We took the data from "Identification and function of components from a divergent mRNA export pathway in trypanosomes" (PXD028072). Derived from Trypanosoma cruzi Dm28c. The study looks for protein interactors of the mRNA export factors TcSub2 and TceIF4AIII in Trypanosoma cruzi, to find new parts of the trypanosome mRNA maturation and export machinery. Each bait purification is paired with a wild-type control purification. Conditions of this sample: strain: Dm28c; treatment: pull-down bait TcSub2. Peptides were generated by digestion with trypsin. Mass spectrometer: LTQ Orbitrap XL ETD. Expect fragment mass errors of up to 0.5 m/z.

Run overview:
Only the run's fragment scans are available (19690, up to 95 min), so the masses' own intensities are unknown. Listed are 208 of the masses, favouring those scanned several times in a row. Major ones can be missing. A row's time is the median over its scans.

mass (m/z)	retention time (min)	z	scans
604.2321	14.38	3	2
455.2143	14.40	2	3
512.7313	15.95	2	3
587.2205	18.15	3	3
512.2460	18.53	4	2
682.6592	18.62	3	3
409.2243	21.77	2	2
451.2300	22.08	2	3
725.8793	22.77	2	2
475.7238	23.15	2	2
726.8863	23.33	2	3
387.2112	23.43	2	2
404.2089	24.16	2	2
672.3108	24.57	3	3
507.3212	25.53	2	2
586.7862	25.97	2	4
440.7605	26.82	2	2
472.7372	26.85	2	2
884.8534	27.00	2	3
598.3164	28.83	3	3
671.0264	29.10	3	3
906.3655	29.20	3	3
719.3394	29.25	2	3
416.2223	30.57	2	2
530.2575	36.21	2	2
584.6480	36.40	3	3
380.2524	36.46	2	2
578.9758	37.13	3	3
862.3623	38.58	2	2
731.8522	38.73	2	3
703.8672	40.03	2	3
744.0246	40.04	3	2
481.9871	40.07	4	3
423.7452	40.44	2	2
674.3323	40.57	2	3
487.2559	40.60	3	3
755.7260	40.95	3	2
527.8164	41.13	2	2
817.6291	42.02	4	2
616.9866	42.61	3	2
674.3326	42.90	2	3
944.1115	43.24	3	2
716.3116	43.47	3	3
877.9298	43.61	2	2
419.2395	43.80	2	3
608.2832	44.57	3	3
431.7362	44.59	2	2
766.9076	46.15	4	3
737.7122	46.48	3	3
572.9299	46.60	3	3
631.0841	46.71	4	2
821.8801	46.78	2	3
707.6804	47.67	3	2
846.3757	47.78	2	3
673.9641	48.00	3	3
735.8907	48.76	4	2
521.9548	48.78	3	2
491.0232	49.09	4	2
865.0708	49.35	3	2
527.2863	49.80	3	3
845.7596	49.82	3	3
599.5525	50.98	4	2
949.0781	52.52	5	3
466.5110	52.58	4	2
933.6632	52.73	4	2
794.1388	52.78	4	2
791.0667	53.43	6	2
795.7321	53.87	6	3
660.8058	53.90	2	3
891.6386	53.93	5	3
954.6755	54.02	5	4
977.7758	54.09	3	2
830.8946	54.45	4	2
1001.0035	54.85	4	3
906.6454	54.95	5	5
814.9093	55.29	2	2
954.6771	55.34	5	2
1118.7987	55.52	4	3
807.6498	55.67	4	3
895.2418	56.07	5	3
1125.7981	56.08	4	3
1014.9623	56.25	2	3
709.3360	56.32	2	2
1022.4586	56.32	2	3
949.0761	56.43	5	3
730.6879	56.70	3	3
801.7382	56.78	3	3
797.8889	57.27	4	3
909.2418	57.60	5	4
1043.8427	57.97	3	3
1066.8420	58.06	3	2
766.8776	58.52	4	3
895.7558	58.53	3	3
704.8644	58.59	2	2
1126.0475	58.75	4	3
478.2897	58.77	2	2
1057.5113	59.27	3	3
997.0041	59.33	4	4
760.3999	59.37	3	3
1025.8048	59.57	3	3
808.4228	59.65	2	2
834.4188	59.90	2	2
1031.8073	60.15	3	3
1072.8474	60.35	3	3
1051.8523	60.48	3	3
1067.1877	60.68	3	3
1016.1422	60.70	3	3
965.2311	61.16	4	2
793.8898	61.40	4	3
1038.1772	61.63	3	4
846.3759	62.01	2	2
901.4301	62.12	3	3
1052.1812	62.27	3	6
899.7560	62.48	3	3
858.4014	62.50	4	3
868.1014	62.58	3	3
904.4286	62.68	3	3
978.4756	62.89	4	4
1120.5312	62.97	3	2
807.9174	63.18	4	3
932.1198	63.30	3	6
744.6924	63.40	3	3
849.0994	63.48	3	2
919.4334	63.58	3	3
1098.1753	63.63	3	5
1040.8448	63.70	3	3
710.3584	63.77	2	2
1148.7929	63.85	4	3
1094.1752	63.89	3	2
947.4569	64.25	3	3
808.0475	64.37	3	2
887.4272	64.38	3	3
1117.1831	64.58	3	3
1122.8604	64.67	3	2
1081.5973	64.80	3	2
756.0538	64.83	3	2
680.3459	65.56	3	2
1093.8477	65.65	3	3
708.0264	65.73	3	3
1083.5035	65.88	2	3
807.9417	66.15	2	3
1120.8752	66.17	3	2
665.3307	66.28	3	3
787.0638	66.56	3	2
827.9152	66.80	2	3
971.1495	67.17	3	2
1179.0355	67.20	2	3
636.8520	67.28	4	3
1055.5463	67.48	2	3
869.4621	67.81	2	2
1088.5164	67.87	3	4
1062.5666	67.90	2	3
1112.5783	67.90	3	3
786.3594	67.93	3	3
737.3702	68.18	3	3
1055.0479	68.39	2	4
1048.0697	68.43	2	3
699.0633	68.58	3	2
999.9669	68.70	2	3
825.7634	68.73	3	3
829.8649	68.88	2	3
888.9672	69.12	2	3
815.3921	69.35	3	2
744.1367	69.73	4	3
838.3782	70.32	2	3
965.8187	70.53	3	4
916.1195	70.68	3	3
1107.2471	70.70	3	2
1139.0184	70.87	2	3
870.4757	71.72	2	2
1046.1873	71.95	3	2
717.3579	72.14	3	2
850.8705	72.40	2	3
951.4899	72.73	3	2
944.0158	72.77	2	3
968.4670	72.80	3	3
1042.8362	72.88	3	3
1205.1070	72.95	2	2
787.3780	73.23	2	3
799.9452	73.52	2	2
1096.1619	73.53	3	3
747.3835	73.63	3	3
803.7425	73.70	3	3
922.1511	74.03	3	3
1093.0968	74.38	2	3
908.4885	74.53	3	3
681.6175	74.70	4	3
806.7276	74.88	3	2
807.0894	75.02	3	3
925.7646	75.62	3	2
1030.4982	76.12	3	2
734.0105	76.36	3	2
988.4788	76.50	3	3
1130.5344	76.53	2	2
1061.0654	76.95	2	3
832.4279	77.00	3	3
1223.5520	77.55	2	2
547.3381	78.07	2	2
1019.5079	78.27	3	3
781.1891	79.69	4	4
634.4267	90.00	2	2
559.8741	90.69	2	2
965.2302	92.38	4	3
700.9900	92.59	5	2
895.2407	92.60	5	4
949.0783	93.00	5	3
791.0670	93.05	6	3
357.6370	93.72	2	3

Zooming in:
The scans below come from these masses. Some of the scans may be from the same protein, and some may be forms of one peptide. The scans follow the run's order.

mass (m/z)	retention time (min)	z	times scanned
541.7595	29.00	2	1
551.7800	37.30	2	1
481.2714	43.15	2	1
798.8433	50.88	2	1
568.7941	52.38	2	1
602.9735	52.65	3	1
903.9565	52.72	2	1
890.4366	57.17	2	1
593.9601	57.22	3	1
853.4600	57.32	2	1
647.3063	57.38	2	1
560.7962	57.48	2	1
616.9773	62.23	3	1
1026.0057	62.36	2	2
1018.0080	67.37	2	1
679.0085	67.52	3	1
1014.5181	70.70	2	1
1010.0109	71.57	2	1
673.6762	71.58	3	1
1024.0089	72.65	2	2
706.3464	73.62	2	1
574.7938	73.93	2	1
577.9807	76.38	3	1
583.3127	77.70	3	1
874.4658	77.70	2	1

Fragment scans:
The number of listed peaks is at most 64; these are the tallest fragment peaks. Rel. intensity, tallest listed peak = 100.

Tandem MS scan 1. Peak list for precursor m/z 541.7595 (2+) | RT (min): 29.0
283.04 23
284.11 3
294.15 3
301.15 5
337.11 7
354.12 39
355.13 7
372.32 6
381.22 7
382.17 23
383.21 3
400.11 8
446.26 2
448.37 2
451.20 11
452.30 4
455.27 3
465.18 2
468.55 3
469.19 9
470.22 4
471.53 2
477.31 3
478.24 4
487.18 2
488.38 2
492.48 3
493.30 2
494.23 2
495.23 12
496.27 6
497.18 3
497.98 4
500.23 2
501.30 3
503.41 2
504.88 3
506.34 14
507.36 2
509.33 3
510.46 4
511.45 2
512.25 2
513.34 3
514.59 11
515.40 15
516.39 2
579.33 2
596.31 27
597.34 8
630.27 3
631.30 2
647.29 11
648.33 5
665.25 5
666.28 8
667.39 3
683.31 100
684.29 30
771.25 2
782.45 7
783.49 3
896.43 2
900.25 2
Proposed peptide: EGNVSTNSFK 99%
Protein: NIPSNAP domain-containing protein (C4B63_40g19, A0A2V2V8R1)
Peak identities:
y(2) 294.15
y(3) 381.22
y(4) 495.23
y(5) 596.31
y(6) 683.31
y(7) 782.45
y(8) 896.43
b(3) 301.15
b(4) 400.11
b(5) 487.18
y(4)-NH3 478.24
y(5)-NH3 579.33
y(6)-H2O 665.25
y(6)-NH3 666.28
b(3)-H2O 283.04
b(4)-H2O 382.17
b(5)-H2O 469.19
b(8)-H2O 771.25
y(5) isotope 597.34
y(6)-NH3 isotope 667.39
y(6) isotope 684.29
y(7) isotope 783.49

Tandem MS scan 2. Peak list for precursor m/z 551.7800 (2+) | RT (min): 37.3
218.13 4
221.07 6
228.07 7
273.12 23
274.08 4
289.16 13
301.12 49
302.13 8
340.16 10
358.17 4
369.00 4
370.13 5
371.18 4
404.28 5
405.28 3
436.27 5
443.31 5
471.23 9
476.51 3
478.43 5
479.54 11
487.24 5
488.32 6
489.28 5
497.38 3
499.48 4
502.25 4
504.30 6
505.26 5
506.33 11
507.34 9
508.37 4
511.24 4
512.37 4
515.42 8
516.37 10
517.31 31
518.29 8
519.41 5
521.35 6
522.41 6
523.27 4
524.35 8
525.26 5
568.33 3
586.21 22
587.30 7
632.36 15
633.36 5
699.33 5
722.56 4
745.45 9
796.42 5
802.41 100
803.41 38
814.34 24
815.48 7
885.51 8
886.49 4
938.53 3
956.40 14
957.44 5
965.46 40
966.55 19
Proposed peptide: HYGIDIDAAK 50%; HYGIDLDAAK 50%
Protein: 40S ribosomal protein S8 (TCDM_07254, V5BJK3)
Peak identities (best match):
y(2) 218.13
y(3) 289.16
y(4) 404.28
y(5) 517.31
y(6) 632.36
y(7) 745.45
y(8) 802.41
y(9) 965.46
b(2) 301.12
b(3) 358.17
b(4) 471.23
b(5) 586.21
b(6) 699.33
b(7) 814.34
b(8) 885.51
b(9) 956.40
b(3)-H2O 340.16
b(5)-H2O 568.33
b(7)-H2O 796.42
a(2) 273.12
y(5) isotope 518.29
b(5) isotope 587.30
y(6) isotope 633.36
y(8) isotope 803.41
b(7) isotope 815.48
b(8) isotope 886.49
b(9) isotope 957.44
y(9) isotope 966.55

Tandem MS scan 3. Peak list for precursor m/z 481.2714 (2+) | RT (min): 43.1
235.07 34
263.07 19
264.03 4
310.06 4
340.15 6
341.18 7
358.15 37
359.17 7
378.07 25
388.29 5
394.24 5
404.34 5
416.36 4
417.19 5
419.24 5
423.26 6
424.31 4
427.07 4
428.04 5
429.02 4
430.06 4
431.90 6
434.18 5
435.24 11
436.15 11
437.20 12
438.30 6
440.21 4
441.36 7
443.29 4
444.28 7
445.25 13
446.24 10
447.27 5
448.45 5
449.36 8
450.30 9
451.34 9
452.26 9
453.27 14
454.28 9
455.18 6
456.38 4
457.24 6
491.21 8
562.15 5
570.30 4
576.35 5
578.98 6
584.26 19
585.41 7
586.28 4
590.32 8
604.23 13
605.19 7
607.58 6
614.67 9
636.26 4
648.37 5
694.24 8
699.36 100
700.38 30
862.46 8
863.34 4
Proposed peptide: VYDIIPNK 99%
Protein: NIPSNAP domain-containing protein (C4B63_40g19, A0A2V2V8R1)
Peak identities:
y(3) 358.15
y(5) 584.26
y(6) 699.36
y(7) 862.46
b(2) 263.07
b(3) 378.07
b(4) 491.21
b(5) 604.23
y(3)-H2O 340.15
y(4)-H2O 453.27
a(2) 235.07
y(3) isotope 359.17
y(5) isotope 585.41
b(5) isotope 605.19
y(6) isotope 700.38
y(7) isotope 863.34

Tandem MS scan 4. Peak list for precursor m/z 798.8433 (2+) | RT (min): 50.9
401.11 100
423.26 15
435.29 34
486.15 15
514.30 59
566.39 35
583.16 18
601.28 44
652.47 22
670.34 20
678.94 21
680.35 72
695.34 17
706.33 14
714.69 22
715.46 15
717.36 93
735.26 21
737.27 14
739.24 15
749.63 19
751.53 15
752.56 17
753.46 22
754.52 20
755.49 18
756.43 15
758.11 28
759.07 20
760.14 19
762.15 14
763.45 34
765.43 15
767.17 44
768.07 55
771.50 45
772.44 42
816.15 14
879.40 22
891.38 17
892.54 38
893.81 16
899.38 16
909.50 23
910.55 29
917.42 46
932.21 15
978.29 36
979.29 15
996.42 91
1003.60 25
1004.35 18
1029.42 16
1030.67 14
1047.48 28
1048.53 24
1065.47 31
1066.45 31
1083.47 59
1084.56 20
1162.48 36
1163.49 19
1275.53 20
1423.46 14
Proposed peptide: (-17.03)-QEC(+57.02)LSSQTNMLM(+15.99)R 98%
Protein: NIPSNAP domain-containing protein (C4B63_40g19, A0A2V2V8R1)
Peak identities:
y(3) 435.29
y(4) 566.39
y(5) 680.35
y(7) 909.50
y(8) 996.42
y(9) 1083.47
y(11)++ 678.94
b(3) 401.11
b(4) 514.30
b(5) 601.28
b(8) 917.42
b(10) 1162.48
b(11) 1275.53
b(8)-H2O 899.38
a(4) 486.15
y(9) isotope 1084.56
b(10) isotope 1163.49

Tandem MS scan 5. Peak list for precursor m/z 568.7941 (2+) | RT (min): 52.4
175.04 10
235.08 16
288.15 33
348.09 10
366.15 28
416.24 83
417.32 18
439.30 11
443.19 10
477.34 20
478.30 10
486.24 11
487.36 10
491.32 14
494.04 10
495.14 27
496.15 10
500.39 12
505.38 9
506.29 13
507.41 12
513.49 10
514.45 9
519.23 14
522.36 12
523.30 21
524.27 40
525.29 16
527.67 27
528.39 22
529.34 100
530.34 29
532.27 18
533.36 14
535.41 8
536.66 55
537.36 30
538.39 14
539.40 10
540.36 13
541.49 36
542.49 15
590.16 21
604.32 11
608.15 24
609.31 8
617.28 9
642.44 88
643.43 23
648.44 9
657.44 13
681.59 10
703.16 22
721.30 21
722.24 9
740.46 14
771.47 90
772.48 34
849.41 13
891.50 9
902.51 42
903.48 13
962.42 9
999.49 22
Proposed peptide: M(+15.99)SMELLQLR 99%
Protein: NIPSNAP domain-containing protein (C4B63_40g19, A0A2V2V8R1)
Peak identities:
y(1) 175.04
y(2) 288.15
y(3) 416.24
y(4) 529.34
y(5) 642.44
y(6) 771.47
y(7) 902.51
b(2) 235.08
b(3) 366.15
b(4) 495.14
b(5) 608.15
b(6) 721.30
b(7) 849.41
b(8) 962.42
b(3)-H2O 348.09
b(5)-H2O 590.16
y(3) isotope 417.32
b(4) isotope 496.15
y(4) isotope 530.34
b(5) isotope 609.31
y(5) isotope 643.43
b(6) isotope 722.24
y(6) isotope 772.48
y(7) isotope 903.48

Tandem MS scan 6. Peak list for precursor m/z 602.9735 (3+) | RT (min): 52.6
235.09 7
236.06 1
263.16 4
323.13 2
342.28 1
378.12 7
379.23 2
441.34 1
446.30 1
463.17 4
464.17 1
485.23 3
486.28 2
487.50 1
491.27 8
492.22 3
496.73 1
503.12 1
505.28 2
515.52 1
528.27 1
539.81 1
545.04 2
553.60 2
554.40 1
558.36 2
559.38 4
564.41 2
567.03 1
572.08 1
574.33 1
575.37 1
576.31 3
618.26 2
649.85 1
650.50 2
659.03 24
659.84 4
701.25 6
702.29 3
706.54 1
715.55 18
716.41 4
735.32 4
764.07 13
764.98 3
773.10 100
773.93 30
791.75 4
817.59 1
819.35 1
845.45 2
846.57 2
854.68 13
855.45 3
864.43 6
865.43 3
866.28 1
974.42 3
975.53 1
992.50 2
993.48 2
Against scan 3, the neutral mass is about 845.37 Da heavier. Shared peaks include scan 3's b(2), b(3) and b(4).
Proposed peptide: VYDIIPNKYDTFYR 99%
Protein: NIPSNAP domain-containing protein (C4B63_40g19, A0A2V2V8R1)
Peak identities:
y(3) 485.23
y(6) 864.43
y(10)++ 659.03
y(11)++ 715.55
y(12)++ 773.10
y(13)++ 854.68
b(2) 263.16
b(3) 378.12
b(4) 491.27
b(12)++ 735.32
y(7)-H2O 974.42
y(12)-H2O++ 764.07
a(2) 235.09
a(5) 576.31
b(3) isotope 379.23
b(4) isotope 492.22
y(6) isotope 865.43
y(7)-H2O isotope 975.53

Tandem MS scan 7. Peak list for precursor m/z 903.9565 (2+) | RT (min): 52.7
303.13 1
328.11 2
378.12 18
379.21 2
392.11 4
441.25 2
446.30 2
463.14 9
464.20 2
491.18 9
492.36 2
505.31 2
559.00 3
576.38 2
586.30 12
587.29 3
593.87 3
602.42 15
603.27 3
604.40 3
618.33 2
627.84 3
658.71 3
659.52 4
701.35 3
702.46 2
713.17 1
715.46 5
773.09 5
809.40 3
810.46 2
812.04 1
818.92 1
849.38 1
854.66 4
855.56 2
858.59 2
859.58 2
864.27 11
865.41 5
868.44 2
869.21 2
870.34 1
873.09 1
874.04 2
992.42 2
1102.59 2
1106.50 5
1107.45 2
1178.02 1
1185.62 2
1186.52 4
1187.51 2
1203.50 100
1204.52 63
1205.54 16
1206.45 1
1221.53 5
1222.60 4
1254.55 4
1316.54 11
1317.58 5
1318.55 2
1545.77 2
The same neutral mass as scan 6, in a different charge state and at about the same time. The peaks in common include that scan's b(3), b(4), y(6), y(10)++ and y(11)++.
Proposed peptide: VYDIIPNKYDTFYR 99%
Protein: NIPSNAP domain-containing protein (C4B63_40g19, A0A2V2V8R1)
Peak identities:
y(6) 864.27
y(7) 992.42
y(9) 1203.50
y(9)++ 602.42
y(10) 1316.54
y(10)++ 658.71
y(11)++ 715.46
b(3) 378.12
b(4) 491.18
b(10) 1221.53
y(9)-H2O 1185.62
y(9)-NH3 1186.52
a(4) 463.14
b(5)-H2O or y(4) 586.30
b(3) isotope 379.21
b(4) isotope 492.36
y(6) isotope 865.41
y(9)-NH3 isotope 1187.51
y(9) isotope 1204.52
b(10) isotope 1222.60
y(10) isotope 1317.58

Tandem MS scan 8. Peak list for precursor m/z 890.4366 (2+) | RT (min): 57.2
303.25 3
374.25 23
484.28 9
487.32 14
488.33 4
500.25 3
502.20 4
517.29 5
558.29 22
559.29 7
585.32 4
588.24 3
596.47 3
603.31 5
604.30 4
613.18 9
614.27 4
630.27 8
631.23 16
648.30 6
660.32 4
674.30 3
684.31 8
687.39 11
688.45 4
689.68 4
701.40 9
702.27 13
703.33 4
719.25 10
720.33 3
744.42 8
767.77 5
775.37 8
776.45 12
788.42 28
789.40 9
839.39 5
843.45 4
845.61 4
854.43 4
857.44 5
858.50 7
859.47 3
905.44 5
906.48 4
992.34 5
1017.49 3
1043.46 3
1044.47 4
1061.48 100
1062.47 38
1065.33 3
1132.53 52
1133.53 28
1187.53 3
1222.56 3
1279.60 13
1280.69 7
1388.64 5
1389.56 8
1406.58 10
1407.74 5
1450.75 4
Proposed peptide: LDTGNFAWSTEAIAQR 99%
Protein: 40S ribosomal protein S8 (TCDM_07254, V5BJK3)
Peak identities:
y(2) 303.25
y(3) 374.25
y(4) 487.32
y(5) 558.29
y(6) 687.39
y(7) 788.42
y(9) 1061.48
y(10) 1132.53
y(11) 1279.60
y(13) 1450.75
y(14)++ 776.45
b(6) 648.30
b(7) 719.25
b(8) 905.44
b(9) 992.34
b(11) 1222.56
b(13) 1406.58
y(8)-H2O 857.44
y(9)-H2O 1043.46
y(9)-NH3 1044.47
b(5)-NH3 484.28
b(6)-H2O 630.27
b(6)-NH3 631.23
b(7)-H2O 701.40
b(7)-NH3 702.27
b(13)-H2O 1388.64
b(13)-NH3 1389.56
y(4) isotope 488.33
y(5) isotope 559.29
y(6) isotope 688.45
b(7)-NH3 isotope 703.33
b(7) isotope 720.33
y(7) isotope 789.40
y(9) isotope 1062.47
y(10) isotope 1133.53
y(11) isotope 1280.69
b(13) isotope 1407.74

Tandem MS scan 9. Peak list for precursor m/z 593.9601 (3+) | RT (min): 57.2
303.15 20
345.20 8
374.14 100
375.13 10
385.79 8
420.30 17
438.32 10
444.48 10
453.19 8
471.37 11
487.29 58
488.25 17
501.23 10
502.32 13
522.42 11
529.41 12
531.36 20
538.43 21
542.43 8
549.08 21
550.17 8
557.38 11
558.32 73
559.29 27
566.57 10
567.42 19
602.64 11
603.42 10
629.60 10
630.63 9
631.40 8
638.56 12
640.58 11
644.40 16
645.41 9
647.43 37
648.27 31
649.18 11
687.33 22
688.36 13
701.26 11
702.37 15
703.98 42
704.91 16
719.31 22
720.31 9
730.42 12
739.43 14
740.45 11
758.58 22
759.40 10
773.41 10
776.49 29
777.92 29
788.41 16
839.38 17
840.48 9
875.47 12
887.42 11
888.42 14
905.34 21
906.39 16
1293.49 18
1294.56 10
The same neutral mass as scan 8, at another charge and at about the same time. The peaks in common include scan 8's b(8), y(2), y(3), y(4), y(5), y(6), y(7) and y(14)++.
Proposed peptide: LDTGNFAWSTEAIAQR 99%
Protein: 40S ribosomal protein S8 (TCDM_07254, V5BJK3)
Peak identities:
y(2) 303.15
y(3) 374.14
y(4) 487.29
y(5) 558.32
y(6) 687.33
y(7) 788.41
y(8) 875.47
y(8)++ 438.32
y(9)++ 531.36
y(11)++ 640.58
y(14)++ 776.49
b(5) 501.23
b(7) 719.31
b(8) 905.34
b(8)++ 453.19
b(12) 1293.49
b(12)++ 647.43
b(13)++ 703.98
b(14)++ 739.43
b(7)-H2O 701.26
b(8)-H2O 887.42
b(14)-H2O++ 730.42
y(3) isotope 375.13
y(4) isotope 488.25
y(5) isotope 559.29
y(6) isotope 688.36
b(7) isotope 720.31
b(12) isotope 1294.56

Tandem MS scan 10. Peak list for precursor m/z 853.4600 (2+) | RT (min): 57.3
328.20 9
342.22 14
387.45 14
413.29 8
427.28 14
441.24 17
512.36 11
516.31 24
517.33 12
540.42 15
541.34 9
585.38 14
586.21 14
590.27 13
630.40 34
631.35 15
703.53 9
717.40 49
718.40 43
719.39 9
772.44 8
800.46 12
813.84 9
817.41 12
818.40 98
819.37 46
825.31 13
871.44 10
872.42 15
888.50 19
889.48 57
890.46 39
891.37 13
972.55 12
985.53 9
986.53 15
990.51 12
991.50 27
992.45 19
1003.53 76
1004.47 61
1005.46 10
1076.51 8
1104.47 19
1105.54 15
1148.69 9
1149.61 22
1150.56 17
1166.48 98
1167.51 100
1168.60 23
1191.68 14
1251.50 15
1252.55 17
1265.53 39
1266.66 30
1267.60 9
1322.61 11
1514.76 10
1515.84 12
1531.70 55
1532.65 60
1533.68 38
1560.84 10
Proposed peptide: ILDVVYNATSNELVR 99%
Protein: 40S ribosomal protein S8 (TCDM_07254, V5BJK3)
Peak identities:
y(4) 516.31
y(5) 630.40
y(6) 717.40
y(7) 818.40
y(8) 889.48
y(9) 1003.53
y(10) 1166.48
y(11) 1265.53
b(3) 342.22
b(4) 441.24
b(5) 540.42
b(6) 703.53
b(7) 817.41
b(8) 888.50
b(10) 1076.51
b(14) 1531.70
y(8)-NH3 872.42
y(9)-H2O 985.53
y(9)-NH3 986.53
b(9)-NH3 972.55
b(14)-NH3 1514.76
a(4) 413.29
a(5) 512.36
b(7)-NH3 or y(7)-H2O 800.46
b(8)-NH3 or y(8)-H2O 871.44
y(5) isotope 631.35
y(7) isotope 819.37
y(8) isotope 890.46
y(9) isotope 1004.47
y(11) isotope 1266.66
b(14) isotope 1532.65

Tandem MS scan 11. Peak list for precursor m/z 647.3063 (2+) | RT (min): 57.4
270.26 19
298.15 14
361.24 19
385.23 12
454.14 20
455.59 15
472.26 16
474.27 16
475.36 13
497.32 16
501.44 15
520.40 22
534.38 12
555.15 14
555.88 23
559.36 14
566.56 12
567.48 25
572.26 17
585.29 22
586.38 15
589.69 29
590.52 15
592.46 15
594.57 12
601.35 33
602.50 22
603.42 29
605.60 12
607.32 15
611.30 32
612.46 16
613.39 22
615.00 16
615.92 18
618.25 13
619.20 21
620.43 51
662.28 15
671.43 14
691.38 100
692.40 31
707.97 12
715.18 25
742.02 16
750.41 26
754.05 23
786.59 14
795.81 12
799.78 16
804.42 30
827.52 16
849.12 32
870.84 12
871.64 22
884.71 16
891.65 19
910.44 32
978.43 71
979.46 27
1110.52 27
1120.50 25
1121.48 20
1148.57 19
Proposed peptide: (+42.01)-WSSSIGC(+57.02)IWR 85%
Protein: NIPSNAP domain-containing protein (C4B63_40g19, A0A2V2V8R1)
Peak identities:
y(2) 361.24
y(3) 474.27
y(5) 691.38
y(6) 804.42
y(7) 891.65
y(8) 978.43
b(5) 603.42
b(2)-H2O 298.15
b(3)-H2O 385.23
b(4)-H2O 472.26
b(5)-H2O 585.29
y(5) isotope 692.40
y(8) isotope 979.46

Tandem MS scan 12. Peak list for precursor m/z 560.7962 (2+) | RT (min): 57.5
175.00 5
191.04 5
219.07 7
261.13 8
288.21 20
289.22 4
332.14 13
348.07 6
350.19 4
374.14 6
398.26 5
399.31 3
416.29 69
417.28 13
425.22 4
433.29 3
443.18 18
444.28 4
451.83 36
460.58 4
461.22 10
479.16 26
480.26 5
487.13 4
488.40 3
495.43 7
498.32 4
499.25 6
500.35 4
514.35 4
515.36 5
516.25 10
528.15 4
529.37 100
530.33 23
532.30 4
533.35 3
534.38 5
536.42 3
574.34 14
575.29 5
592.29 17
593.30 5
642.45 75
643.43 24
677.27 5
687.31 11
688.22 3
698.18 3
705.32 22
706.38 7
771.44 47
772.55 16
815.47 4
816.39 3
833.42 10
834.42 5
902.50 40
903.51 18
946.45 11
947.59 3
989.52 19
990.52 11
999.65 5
Against scan 5, this peptide measures about 16.00 Da lighter. Shared peaks include scan 5's y(1), y(2), y(3), y(4), y(5), y(6) and y(7). Moved by the same mass: scan 5's b(2) to 219.07, b(3) to 350.19, b(4) to 479.16, b(5) to 592.29, b(6) to 705.32.
Proposed peptide: MSMELLQLR 99%
Protein: NIPSNAP domain-containing protein (C4B63_40g19, A0A2V2V8R1)
Peak identities:
y(1) 175.00
y(2) 288.21
y(3) 416.29
y(4) 529.37
y(5) 642.45
y(6) 771.44
y(7) 902.50
y(7)++ 451.83
y(8) 989.52
y(8)++ 495.43
b(2) 219.07
b(3) 350.19
b(4) 479.16
b(5) 592.29
b(6) 705.32
b(7) 833.42
b(8) 946.45
y(3)-H2O 398.26
b(3)-H2O 332.14
b(4)-H2O 461.22
b(5)-H2O 574.34
b(6)-H2O 687.31
b(7)-H2O 815.47
a(2) 191.04
y(3) isotope 417.28
b(4) isotope 480.26
y(4) isotope 530.33
b(5)-H2O isotope 575.29
b(5) isotope 593.30
y(5) isotope 643.43
b(6)-H2O isotope 688.22
b(6) isotope 706.38
y(6) isotope 772.55
b(7) isotope 834.42
y(7) isotope 903.51
b(8) isotope 947.59
y(8) isotope 990.52

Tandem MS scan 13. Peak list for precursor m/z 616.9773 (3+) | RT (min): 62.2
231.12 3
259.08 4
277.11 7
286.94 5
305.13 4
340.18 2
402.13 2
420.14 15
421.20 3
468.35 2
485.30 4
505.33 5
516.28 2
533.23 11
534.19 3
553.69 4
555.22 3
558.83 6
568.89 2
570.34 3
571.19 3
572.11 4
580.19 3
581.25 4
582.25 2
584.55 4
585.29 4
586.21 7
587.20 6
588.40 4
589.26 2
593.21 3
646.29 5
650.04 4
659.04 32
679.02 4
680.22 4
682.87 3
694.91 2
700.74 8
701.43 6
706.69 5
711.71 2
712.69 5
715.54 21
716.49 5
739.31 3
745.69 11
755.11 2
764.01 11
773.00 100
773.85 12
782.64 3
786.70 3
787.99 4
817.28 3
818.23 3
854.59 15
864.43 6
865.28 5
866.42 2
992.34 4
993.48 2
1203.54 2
Against scan 6, this peptide measures about 42.01 Da heavier. Shared peaks include scan 6's y(3), y(6), y(10)++, y(11)++, y(12)++ and y(13)++. Shifted by that mass: scan 6's b(2) to 305.13, b(3) to 420.14, b(4) to 533.23.
Proposed peptide: (+42.01)-VYDIIPNKYDTFYR 85%
Protein: NIPSNAP domain-containing protein (C4B63_40g19, A0A2V2V8R1)
Peak identities:
y(3) 485.30
y(4) 586.21
y(5) 701.43
y(6) 864.43
y(8)++ 553.69
y(9) 1203.54
y(10)++ 659.04
y(11)++ 715.54
y(12)++ 773.00
y(13)++ 854.59
b(2) 305.13
b(3) 420.14
b(4) 533.23
b(5) 646.29
b(11)++ 682.87
y(12)-H2O++ 764.01
a(2) 277.11
b(3) isotope 421.20
b(4) isotope 534.19

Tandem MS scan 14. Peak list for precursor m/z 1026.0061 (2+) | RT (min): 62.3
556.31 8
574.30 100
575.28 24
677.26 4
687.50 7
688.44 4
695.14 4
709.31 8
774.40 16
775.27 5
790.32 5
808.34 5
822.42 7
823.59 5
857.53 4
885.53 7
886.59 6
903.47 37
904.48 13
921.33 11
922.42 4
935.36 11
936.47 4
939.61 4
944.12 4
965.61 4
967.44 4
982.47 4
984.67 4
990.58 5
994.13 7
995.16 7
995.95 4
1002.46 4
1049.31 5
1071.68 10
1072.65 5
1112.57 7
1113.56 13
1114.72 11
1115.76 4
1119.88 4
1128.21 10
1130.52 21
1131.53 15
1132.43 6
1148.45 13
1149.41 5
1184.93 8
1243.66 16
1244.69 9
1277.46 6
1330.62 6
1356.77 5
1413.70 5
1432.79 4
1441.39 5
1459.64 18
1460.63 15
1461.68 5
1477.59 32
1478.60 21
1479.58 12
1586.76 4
Proposed peptide: GM(+15.99)M(+15.99)LDDLLQVESIPGSVSK 99%
Protein: NIPSNAP domain-containing protein (C4B63_40g19, A0A2V2V8R1)
Peak identities:
y(6) 574.30
y(8) 774.40
y(9) 903.47
y(10) 1002.46
y(11) 1130.52
y(12) 1243.66
y(13) 1356.77
y(15) 1586.76
b(6) 695.14
b(7) 808.34
b(8) 921.33
b(9) 1049.31
b(10) 1148.45
b(11) 1277.46
b(13) 1477.59
y(6)-H2O 556.31
y(11)-H2O 1112.57
y(11)-NH3 1113.56
b(6)-H2O 677.26
b(7)-H2O 790.32
b(13)-H2O 1459.64
y(6) isotope 575.28
y(8) isotope 775.27
y(9) isotope 904.48
b(8) isotope 922.42
y(11)-NH3 isotope 1114.72
y(11) isotope 1131.53
b(10) isotope 1149.41
y(12) isotope 1244.69
b(13) isotope 1478.60

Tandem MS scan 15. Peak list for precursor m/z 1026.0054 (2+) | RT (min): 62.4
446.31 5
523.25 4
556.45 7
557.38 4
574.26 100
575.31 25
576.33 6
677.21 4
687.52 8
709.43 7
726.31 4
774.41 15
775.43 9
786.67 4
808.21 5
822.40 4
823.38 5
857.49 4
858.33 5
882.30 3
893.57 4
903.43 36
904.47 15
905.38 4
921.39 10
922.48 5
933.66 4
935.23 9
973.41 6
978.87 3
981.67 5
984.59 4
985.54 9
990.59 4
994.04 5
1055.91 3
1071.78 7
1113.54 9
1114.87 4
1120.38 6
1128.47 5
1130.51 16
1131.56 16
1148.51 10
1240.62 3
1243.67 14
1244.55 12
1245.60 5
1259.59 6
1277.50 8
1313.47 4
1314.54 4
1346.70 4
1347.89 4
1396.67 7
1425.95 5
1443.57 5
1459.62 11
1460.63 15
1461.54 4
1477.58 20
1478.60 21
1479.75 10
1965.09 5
The same precursor as scan 14 and at about the same time. Shared peaks include that scan's b(8), b(10), b(11), b(13), y(6), y(8), y(9) and y(12).
Proposed peptide: GM(+15.99)M(+15.99)LDDLLQVESIPGSVSK 90%
Protein: NIPSNAP domain-containing protein (C4B63_40g19, A0A2V2V8R1)
Peak identities:
y(6) 574.26
y(7) 687.52
y(8) 774.41
y(9) 903.43
y(12) 1243.67
b(7) 808.21
b(8) 921.39
b(10) 1148.51
b(11) 1277.50
b(13) 1477.58
y(10)-H2O 984.59
y(10)-NH3 985.54
y(11)-NH3 1113.54
b(6)-H2O 677.21
b(10)-NH3 1131.56
b(11)-H2O 1259.59
b(12)-H2O 1346.70
b(13)-H2O 1459.62
b(13)-NH3 1460.63
y(11) or b(10)-H2O 1130.51
y(6) isotope 575.31
y(8) isotope 775.43
y(9) isotope 904.47
b(8) isotope 922.48
y(12) isotope 1244.55
b(13)-NH3 isotope 1461.54
b(13) isotope 1478.60

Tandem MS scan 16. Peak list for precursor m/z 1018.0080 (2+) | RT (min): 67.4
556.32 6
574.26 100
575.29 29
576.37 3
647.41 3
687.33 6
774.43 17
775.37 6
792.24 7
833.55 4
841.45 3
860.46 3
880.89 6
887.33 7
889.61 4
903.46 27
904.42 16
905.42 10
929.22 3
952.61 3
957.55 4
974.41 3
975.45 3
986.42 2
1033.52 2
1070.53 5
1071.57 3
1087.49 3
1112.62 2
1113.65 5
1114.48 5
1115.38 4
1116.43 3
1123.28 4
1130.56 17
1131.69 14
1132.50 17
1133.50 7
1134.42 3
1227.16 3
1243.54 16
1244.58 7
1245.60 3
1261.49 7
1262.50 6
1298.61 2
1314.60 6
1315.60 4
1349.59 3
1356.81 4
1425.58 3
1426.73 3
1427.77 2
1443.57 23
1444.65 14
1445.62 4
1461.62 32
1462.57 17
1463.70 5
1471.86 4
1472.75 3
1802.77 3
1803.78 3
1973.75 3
Compared with scan 15, this peptide measures about 15.99 Da lighter. Recurring here: scan 15's y(6), y(7), y(8) and y(9). Shifted by that mass: that scan's b(7) to 792.24, b(10) to 1132.50, b(11) to 1261.49, b(13) to 1461.62.
Proposed peptide: GM(+15.99)MLDDLLQVESIPGSVSK 55%; GMM(+15.99)LDDLLQVESIPGSVSK 45%
Protein: NIPSNAP domain-containing protein (C4B63_40g19, A0A2V2V8R1)
Peak identities (best match):
y(6) 574.26
y(7) 687.33
y(8) 774.43
y(9) 903.46
y(11) 1130.56
y(13) 1356.81
y(14) 1471.86
b(7) 792.24
b(9) 1033.52
b(10) 1132.50
b(11) 1261.49
b(13) 1461.62
y(6)-H2O 556.32
y(11)-H2O 1112.62
b(8)-H2O 887.33
b(13)-H2O 1443.57
y(12) or b(11)-H2O 1243.54
y(6) isotope 575.29
y(8) isotope 775.37
y(9) isotope 904.42
y(11) isotope 1131.69
b(10) isotope 1133.50
b(11) isotope 1262.50
b(13) isotope 1462.57
y(14) isotope 1472.75

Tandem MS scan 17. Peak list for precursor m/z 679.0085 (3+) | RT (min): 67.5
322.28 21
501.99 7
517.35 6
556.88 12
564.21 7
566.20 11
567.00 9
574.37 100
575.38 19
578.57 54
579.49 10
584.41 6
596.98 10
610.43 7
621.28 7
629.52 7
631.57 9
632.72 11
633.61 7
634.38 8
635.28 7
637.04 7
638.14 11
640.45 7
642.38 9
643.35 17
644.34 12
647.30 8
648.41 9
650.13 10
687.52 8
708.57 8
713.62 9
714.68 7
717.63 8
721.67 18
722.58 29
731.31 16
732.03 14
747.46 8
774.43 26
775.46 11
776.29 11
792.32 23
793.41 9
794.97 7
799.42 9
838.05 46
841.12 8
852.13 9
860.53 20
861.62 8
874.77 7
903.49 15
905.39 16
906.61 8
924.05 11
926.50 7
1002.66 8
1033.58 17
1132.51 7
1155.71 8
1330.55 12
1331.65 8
Relative to scan 15, the neutral mass is about 15.99 Da lighter. Shared peaks include that scan's y(6), y(7), y(8) and y(9). Moved by the same mass: that scan's b(7) to 792.32, b(8) to 905.39, b(10) to 1132.51.
Proposed peptide: GMM(+15.99)LDDLLQVESIPGSVSK 75%; GM(+15.99)MLDDLLQVESIPGSVSK 25%
Protein: NIPSNAP domain-containing protein (C4B63_40g19, A0A2V2V8R1)
Peak identities (best match):
y(6) 574.37
y(7) 687.52
y(8) 774.43
y(9) 903.49
y(10) 1002.66
y(10)++ 501.99
y(17)++ 924.05
b(5) 564.21
b(7) 792.32
b(8) 905.39
b(9) 1033.58
b(9)++ 517.35
b(10) 1132.51
b(11)++ 631.57
b(13)++ 731.31
b(16)++ 852.13
y(11)-H2O++ 556.88
b(13)-H2O++ 722.58
b(15)-H2O++ 799.42
y(6) isotope 575.38
y(8) isotope 775.46
b(7) isotope 793.41

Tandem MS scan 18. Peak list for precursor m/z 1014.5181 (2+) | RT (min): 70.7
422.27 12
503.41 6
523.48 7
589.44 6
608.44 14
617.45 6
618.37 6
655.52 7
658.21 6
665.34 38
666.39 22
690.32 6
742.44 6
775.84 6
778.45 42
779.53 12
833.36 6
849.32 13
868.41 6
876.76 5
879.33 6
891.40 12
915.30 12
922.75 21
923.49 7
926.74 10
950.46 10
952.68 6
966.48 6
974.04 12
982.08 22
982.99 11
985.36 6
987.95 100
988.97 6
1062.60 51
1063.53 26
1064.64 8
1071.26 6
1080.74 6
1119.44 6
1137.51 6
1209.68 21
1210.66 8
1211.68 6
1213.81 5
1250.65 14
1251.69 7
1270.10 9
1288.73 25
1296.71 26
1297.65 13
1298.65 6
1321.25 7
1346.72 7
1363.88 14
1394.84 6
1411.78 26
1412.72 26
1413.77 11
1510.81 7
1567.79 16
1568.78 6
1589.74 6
Proposed peptide: IAFEGVDSFGNILGSVTSSK 99%
Protein: Uncharacterized protein (C3747_55g118, A0A2V2WTN5)
Peak identities:
y(4) 422.27
y(6) 608.44
y(7) 665.34
y(8) 778.45
y(9) 891.40
y(11) 1062.60
y(12) 1209.68
y(13) 1296.71
y(14) 1411.78
y(15) 1510.81
y(16) 1567.79
y(18)++ 922.75
b(6) 617.45
b(9) 966.48
b(11) 1137.51
b(12) 1250.65
b(11)-H2O 1119.44
b(13)-NH3 1346.72
b(16)-NH3 1589.74
a(6) 589.44
y(8) isotope 779.53
y(11) isotope 1063.53
y(12) isotope 1210.66
b(12) isotope 1251.69
y(13) isotope 1297.65
y(14) isotope 1412.72
y(16) isotope 1568.78

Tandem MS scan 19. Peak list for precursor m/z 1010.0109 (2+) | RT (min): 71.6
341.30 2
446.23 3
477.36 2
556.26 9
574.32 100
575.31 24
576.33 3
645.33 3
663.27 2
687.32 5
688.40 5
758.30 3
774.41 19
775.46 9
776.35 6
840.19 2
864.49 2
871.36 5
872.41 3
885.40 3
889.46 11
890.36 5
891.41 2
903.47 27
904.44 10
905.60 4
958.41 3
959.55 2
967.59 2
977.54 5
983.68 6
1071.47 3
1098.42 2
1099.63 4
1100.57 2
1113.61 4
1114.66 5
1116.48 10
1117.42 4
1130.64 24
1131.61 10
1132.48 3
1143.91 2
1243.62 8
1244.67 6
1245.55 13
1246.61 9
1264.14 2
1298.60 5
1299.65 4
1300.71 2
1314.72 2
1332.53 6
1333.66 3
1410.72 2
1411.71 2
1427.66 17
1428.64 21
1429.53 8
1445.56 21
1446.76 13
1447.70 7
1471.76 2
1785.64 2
Against scan 15, the neutral mass is about 31.99 Da lighter. Recurring here: scan 15's y(6), y(7), y(8), y(9) and y(12). Moved by the same mass: that scan's b(7) to 776.35, b(8) to 889.46, b(10) to 1116.48, b(11) to 1245.55, b(13) to 1445.56.
Proposed peptide: GMMLDDLLQVESIPGSVSK 99%
Protein: NIPSNAP domain-containing protein (C4B63_40g19, A0A2V2V8R1)
Peak identities:
y(5) 477.36
y(6) 574.32
y(7) 687.32
y(8) 774.41
y(9) 903.47
y(11) 1130.64
y(12) 1243.62
y(14) 1471.76
b(6) 663.27
b(7) 776.35
b(8) 889.46
b(10) 1116.48
b(11) 1245.55
b(12) 1332.53
b(13) 1445.56
y(6)-H2O 556.26
y(9)-H2O 885.40
y(11)-NH3 1113.61
b(6)-H2O 645.33
b(7)-H2O 758.30
b(8)-H2O 871.36
b(10)-H2O 1098.42
b(10)-NH3 1099.63
b(12)-H2O 1314.72
b(13)-H2O 1427.66
b(13)-NH3 1428.64
y(6) isotope 575.31
y(8) isotope 775.46
b(8) isotope 890.36
y(9) isotope 904.44
b(10)-NH3 isotope 1100.57
b(10) isotope 1117.42
y(11) isotope 1131.61
y(12) isotope 1244.67
b(11) isotope 1246.61
b(12) isotope 1333.66
b(13)-NH3 isotope 1429.53

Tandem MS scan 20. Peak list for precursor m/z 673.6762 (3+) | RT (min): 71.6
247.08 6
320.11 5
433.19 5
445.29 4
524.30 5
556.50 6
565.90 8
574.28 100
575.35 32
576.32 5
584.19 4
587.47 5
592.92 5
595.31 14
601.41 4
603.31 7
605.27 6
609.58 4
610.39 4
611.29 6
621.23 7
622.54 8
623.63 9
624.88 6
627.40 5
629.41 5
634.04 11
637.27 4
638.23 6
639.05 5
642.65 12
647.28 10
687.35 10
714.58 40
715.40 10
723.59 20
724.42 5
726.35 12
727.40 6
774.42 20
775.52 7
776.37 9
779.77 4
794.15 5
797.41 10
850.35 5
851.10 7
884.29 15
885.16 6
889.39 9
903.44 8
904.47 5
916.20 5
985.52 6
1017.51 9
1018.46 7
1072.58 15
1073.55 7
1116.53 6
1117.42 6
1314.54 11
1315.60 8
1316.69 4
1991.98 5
Same neutral mass as scan 19, in a different charge state and at about the same time. The peaks in common include scan 19's b(7), b(8), b(10), y(6), y(7), y(8) and y(9).
Proposed peptide: GMMLDDLLQVESIPGSVSK 99%
Protein: NIPSNAP domain-containing protein (C4B63_40g19, A0A2V2V8R1)
Peak identities:
y(6) 574.28
y(7) 687.35
y(8) 774.42
y(9) 903.44
y(11)++ 565.90
y(12)++ 622.54
y(15)++ 794.15
y(16)++ 850.35
y(17)++ 916.20
b(3) 320.11
b(4) 433.19
b(7) 776.37
b(8) 889.39
b(9) 1017.51
b(10) 1116.53
b(11)++ 623.63
b(13)++ 723.59
y(10)-NH3 985.52
b(12)-H2O 1314.54
b(13)-H2O++ 714.58
b(17)-H2O++ 884.29
y(6) isotope 575.35
y(8) isotope 775.52
y(9) isotope 904.47
b(9) isotope 1018.46
b(12)-H2O isotope 1315.60

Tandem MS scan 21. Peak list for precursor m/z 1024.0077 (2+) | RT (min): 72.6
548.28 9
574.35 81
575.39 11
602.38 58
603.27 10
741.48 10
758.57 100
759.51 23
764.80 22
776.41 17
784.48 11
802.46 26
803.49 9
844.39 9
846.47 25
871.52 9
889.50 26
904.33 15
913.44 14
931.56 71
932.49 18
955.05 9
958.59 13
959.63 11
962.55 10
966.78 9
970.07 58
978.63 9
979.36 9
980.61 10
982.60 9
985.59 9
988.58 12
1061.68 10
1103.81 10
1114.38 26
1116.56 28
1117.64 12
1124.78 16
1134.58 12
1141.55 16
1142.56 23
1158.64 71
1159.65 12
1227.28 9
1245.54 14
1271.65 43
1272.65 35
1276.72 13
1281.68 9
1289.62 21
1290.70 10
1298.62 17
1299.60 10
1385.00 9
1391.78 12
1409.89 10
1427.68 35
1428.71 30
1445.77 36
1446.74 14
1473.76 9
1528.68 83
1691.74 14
Proposed peptide: GMMLDDLLQVESIPGSVS(+27.99)K 20%; GMMLDDLLQVESIPGS(+27.99)VSK 20%
Protein: NIPSNAP domain-containing protein (C4B63_40g19, A0A2V2V8R1), if the peptide is right
Peak identities (best match):
y(6) 602.38
y(8) 802.46
y(9) 931.56
y(11) 1158.64
y(12) 1271.65
b(5) 548.28
b(7) 776.41
b(8) 889.50
b(10) 1116.56
b(11) 1245.54
b(13) 1445.77
y(8)-H2O 784.48
b(8)-H2O 871.52
b(13)-H2O 1427.68
y(6) isotope 603.27
y(8) isotope 803.49
y(9) isotope 932.49
b(10) isotope 1117.64
y(11) isotope 1159.65
y(12) isotope 1272.65
b(13) isotope 1446.74

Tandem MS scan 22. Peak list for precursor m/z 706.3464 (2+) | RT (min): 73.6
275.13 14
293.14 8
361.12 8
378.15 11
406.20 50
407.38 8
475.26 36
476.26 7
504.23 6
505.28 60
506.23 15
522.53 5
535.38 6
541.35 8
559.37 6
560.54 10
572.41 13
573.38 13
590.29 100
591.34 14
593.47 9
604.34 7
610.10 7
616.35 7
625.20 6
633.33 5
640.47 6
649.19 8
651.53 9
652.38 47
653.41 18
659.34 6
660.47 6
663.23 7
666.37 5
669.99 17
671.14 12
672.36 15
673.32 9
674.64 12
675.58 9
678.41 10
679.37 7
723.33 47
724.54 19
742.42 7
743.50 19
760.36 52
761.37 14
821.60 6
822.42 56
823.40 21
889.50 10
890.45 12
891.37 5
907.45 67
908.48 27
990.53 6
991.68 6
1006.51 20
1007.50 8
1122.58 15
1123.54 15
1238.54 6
Proposed peptide: (+42.01)-SYIVFAVDNADR 99%
Protein: Uncharacterized protein (C3747_55g118, A0A2V2WTN5)
Peak identities:
y(3) 361.12
y(4) 475.26
y(5) 590.29
y(7) 760.36
y(8) 907.45
y(9) 1006.51
y(10)++ 560.54
b(2) 293.14
b(3) 406.20
b(4) 505.28
b(5) 652.38
b(6) 723.33
b(7) 822.42
b(10) 1122.58
y(6)-NH3 672.36
y(7)-H2O 742.42
y(8)-H2O 889.50
y(8)-NH3 890.45
b(2)-H2O 275.13
a(3) 378.15
b(3) isotope 407.38
y(4) isotope 476.26
b(4) isotope 506.23
y(5) isotope 591.34
b(5) isotope 653.41
y(7) isotope 761.37
b(7) isotope 823.40
y(8)-NH3 isotope 891.37
y(8) isotope 908.48
y(9) isotope 1007.50

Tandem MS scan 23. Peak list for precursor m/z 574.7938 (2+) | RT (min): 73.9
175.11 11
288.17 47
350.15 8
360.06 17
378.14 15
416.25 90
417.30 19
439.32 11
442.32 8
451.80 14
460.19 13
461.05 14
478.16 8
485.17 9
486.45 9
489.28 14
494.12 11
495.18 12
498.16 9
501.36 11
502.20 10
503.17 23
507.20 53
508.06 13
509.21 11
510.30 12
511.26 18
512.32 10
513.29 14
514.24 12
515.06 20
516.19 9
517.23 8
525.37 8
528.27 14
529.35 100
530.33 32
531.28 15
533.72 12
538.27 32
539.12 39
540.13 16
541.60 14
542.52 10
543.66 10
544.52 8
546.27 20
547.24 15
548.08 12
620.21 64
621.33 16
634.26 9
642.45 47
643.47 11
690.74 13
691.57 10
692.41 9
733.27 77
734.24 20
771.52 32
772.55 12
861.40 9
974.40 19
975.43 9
Compared with scan 12, this peptide measures about 28.00 Da heavier. Recurring here: scan 12's y(1), y(2), y(3), y(4), y(5), y(6) and y(7)++. Shifted by that mass: scan 12's b(3) to 378.14, b(4) to 507.20, b(5) to 620.21, b(6) to 733.27, b(7) to 861.40.
Proposed peptide: (+27.99)-MSMELLQLR 85%
Protein: NIPSNAP domain-containing protein (C4B63_40g19, A0A2V2V8R1)
Peak identities:
y(1) 175.11
y(2) 288.17
y(3) 416.25
y(4) 529.35
y(5) 642.45
y(6) 771.52
y(7)++ 451.80
b(3) 378.14
b(4) 507.20
b(5) 620.21
b(6) 733.27
b(7) 861.40
b(8) 974.40
b(3)-H2O 360.06
a(3) 350.15
y(3) isotope 417.30
b(4) isotope 508.06
y(4) isotope 530.33
b(5) isotope 621.33
y(5) isotope 643.47
b(6) isotope 734.24
y(6) isotope 772.55
b(8) isotope 975.43

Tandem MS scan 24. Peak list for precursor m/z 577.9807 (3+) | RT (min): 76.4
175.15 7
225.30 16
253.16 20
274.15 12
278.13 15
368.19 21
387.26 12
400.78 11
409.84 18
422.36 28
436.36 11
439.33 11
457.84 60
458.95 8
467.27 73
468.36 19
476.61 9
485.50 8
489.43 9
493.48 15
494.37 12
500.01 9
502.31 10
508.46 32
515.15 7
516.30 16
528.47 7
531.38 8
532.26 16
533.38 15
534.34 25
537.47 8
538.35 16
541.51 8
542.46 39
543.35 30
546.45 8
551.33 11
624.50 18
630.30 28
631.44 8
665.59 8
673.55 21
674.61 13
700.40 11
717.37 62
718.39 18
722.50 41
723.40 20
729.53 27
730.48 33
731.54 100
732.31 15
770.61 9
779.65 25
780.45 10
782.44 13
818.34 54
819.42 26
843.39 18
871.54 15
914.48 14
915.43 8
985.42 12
Relative to scan 10, this peptide measures about 26.01 Da heavier. Shared peaks include scan 10's y(4), y(5), y(6) and y(7). Shifted by that mass: that scan's b(3) to 368.19, b(4) to 467.27, b(7) to 843.39, b(8) to 914.48.
Proposed peptide: (+26.02)-ILDVVYNATSNELVR 85%
Protein: 40S ribosomal protein S8 (TCDM_07254, V5BJK3)
Peak identities:
y(1) 175.15
y(2) 274.15
y(3) 387.26
y(4) 516.30
y(5) 630.30
y(6) 717.37
y(7) 818.34
y(7)++ 409.84
y(9)++ 502.31
b(2) 253.16
b(3) 368.19
b(4) 467.27
b(7) 843.39
b(7)++ 422.36
b(8) 914.48
b(8)++ 457.84
b(9)++ 508.46
b(12)++ 673.55
b(14)++ 779.65
y(13)-H2O++ 731.54
b(14)-H2O++ 770.61
a(5) 538.35
b(4) isotope 468.36
y(5) isotope 631.44
y(6) isotope 718.39
y(7) isotope 819.42
b(8) isotope 915.43

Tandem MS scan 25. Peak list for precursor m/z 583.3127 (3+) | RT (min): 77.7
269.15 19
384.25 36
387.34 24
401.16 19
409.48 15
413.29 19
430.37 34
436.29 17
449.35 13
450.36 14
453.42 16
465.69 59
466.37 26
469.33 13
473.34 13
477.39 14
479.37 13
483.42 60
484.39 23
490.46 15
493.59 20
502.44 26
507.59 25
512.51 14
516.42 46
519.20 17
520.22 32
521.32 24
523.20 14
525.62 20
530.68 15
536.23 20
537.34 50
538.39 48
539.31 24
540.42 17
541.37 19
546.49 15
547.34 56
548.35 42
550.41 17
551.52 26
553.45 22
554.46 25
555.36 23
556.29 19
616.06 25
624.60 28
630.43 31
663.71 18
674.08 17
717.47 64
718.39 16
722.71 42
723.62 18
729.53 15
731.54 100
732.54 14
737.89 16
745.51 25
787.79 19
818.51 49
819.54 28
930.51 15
Compared with scan 10, this peptide measures about 42.01 Da heavier. Shared peaks include scan 10's y(4), y(5), y(6) and y(7). Shifted by that mass: scan 10's b(3) to 384.25, b(4) to 483.42, b(6) to 745.51, b(8) to 930.51.
Proposed peptide: (+42.01)-ILDVVYNATSNELVR 85%
Protein: 40S ribosomal protein S8 (TCDM_07254, V5BJK3)
Peak identities:
y(3) 387.34
y(4) 516.42
y(5) 630.43
y(6) 717.47
y(7) 818.51
y(9)++ 502.44
b(2) 269.15
b(3) 384.25
b(4) 483.42
b(6) 745.51
b(7)++ 430.37
b(8) 930.51
b(8)++ 465.69
b(13)++ 737.89
a(5) 554.46
b(4) isotope 484.39
y(6) isotope 718.39
y(7) isotope 819.54

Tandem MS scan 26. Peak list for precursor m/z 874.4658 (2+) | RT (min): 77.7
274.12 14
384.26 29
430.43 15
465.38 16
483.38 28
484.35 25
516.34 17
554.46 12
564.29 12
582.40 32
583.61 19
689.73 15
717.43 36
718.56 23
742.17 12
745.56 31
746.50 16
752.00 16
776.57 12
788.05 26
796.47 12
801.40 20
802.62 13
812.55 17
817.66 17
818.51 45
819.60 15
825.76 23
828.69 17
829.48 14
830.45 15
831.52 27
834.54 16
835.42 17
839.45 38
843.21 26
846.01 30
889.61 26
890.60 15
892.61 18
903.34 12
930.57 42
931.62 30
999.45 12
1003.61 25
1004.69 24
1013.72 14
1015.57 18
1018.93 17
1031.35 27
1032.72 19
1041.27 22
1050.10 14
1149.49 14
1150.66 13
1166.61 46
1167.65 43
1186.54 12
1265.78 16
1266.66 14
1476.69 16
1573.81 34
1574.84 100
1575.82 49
The same neutral mass as scan 25, at another charge and at about the same time. The peaks in common include scan 25's b(3), b(4), b(6), b(8), y(4), y(6) and y(7).
Proposed peptide: (+42.01)-ILDVVYNATSNELVR 85%
Protein: 40S ribosomal protein S8 (TCDM_07254, V5BJK3)
Peak identities:
y(2) 274.12
y(4) 516.34
y(6) 717.43
y(7) 818.51
y(8) 889.61
y(9) 1003.61
y(10) 1166.61
y(11) 1265.78
b(3) 384.26
b(4) 483.38
b(5) 582.40
b(6) 745.56
b(8) 930.57
b(14) 1573.81
b(4)-H2O 465.38
a(5) 554.46
a(7) 831.52
b(6) isotope 746.50
y(7) isotope 819.60
y(8) isotope 890.60
b(8) isotope 931.62
y(10) isotope 1167.65
y(11) isotope 1266.66

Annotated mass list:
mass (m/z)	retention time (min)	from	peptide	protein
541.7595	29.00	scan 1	EGNVSTNSFK	NIPSNAP domain-containing protein (A0A2V2V8R1)
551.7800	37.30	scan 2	HYGIDIDAAK (I or L uncertain)	40S ribosomal protein S8 (V5BJK3)
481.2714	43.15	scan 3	VYDIIPNK	NIPSNAP domain-containing protein (A0A2V2V8R1)
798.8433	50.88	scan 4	(-17.03)-QEC(+57.02)LSSQTNMLM(+15.99)R	NIPSNAP domain-containing protein (A0A2V2V8R1)
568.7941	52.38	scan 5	M(+15.99)SMELLQLR	NIPSNAP domain-containing protein (A0A2V2V8R1)
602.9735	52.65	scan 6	VYDIIPNKYDTFYR	NIPSNAP domain-containing protein (A0A2V2V8R1)
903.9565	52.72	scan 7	VYDIIPNKYDTFYR	NIPSNAP domain-containing protein (A0A2V2V8R1)
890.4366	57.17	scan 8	LDTGNFAWSTEAIAQR	40S ribosomal protein S8 (V5BJK3)
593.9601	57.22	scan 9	LDTGNFAWSTEAIAQR	40S ribosomal protein S8 (V5BJK3)
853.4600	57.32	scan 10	ILDVVYNATSNELVR	40S ribosomal protein S8 (V5BJK3)
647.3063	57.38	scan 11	(+42.01)-WSSSIGC(+57.02)IWR	NIPSNAP domain-containing protein (A0A2V2V8R1)
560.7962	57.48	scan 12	MSMELLQLR	NIPSNAP domain-containing protein (A0A2V2V8R1)
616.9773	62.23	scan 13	(+42.01)-VYDIIPNKYDTFYR	NIPSNAP domain-containing protein (A0A2V2V8R1)
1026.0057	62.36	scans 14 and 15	GM(+15.99)M(+15.99)LDDLLQVESIPGSVSK	NIPSNAP domain-containing protein (A0A2V2V8R1)
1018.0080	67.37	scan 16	GM(+15.99)MLDDLLQVESIPGSVSK (site uncertain)	NIPSNAP domain-containing protein (A0A2V2V8R1)
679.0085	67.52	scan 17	GMM(+15.99)LDDLLQVESIPGSVSK (site uncertain)	NIPSNAP domain-containing protein (A0A2V2V8R1)
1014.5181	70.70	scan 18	IAFEGVDSFGNILGSVTSSK	Uncharacterized protein (A0A2V2WTN5)
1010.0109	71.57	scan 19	GMMLDDLLQVESIPGSVSK	NIPSNAP domain-containing protein (A0A2V2V8R1)
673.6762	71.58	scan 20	GMMLDDLLQVESIPGSVSK	NIPSNAP domain-containing protein (A0A2V2V8R1)
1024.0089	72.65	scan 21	GMMLDDLLQVESIPGSVS(+27.99)K (only a guess)	NIPSNAP domain-containing protein (A0A2V2V8R1), if the peptide is right
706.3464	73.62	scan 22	(+42.01)-SYIVFAVDNADR	Uncharacterized protein (A0A2V2WTN5)
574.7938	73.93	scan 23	(+27.99)-MSMELLQLR	NIPSNAP domain-containing protein (A0A2V2V8R1)
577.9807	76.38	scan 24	(+26.02)-ILDVVYNATSNELVR	40S ribosomal protein S8 (V5BJK3)
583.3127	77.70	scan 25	(+42.01)-ILDVVYNATSNELVR	40S ribosomal protein S8 (V5BJK3)
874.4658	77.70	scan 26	(+42.01)-ILDVVYNATSNELVR	40S ribosomal protein S8 (V5BJK3)

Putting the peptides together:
- Scans 1, 3, 4, 5, 6, 7, 11, 12, 13, 14, 15, 16, 17, 19, 20 and 23: 7 peptides of NIPSNAP domain-containing protein (C4B63_40g19, A0A2V2V8R1). These scans cover residues 21-43, 97-109, 114-123, 164-182 and 189-198 of its 198 residues. Scan 21 may belong here too.
- Scans 2, 8, 9, 10, 24, 25 and 26: 3 peptides of 40S ribosomal protein S8 (TCDM_07254, V5BJK3). These scans cover residues 95-110, 113-127 and 151-160 of its 256 residues.
- Scans 18 and 22: 2 peptides of Uncharacterized protein (C3747_55g118, A0A2V2WTN5). These scans cover residues 2-13 and 233-252 of its 918 residues.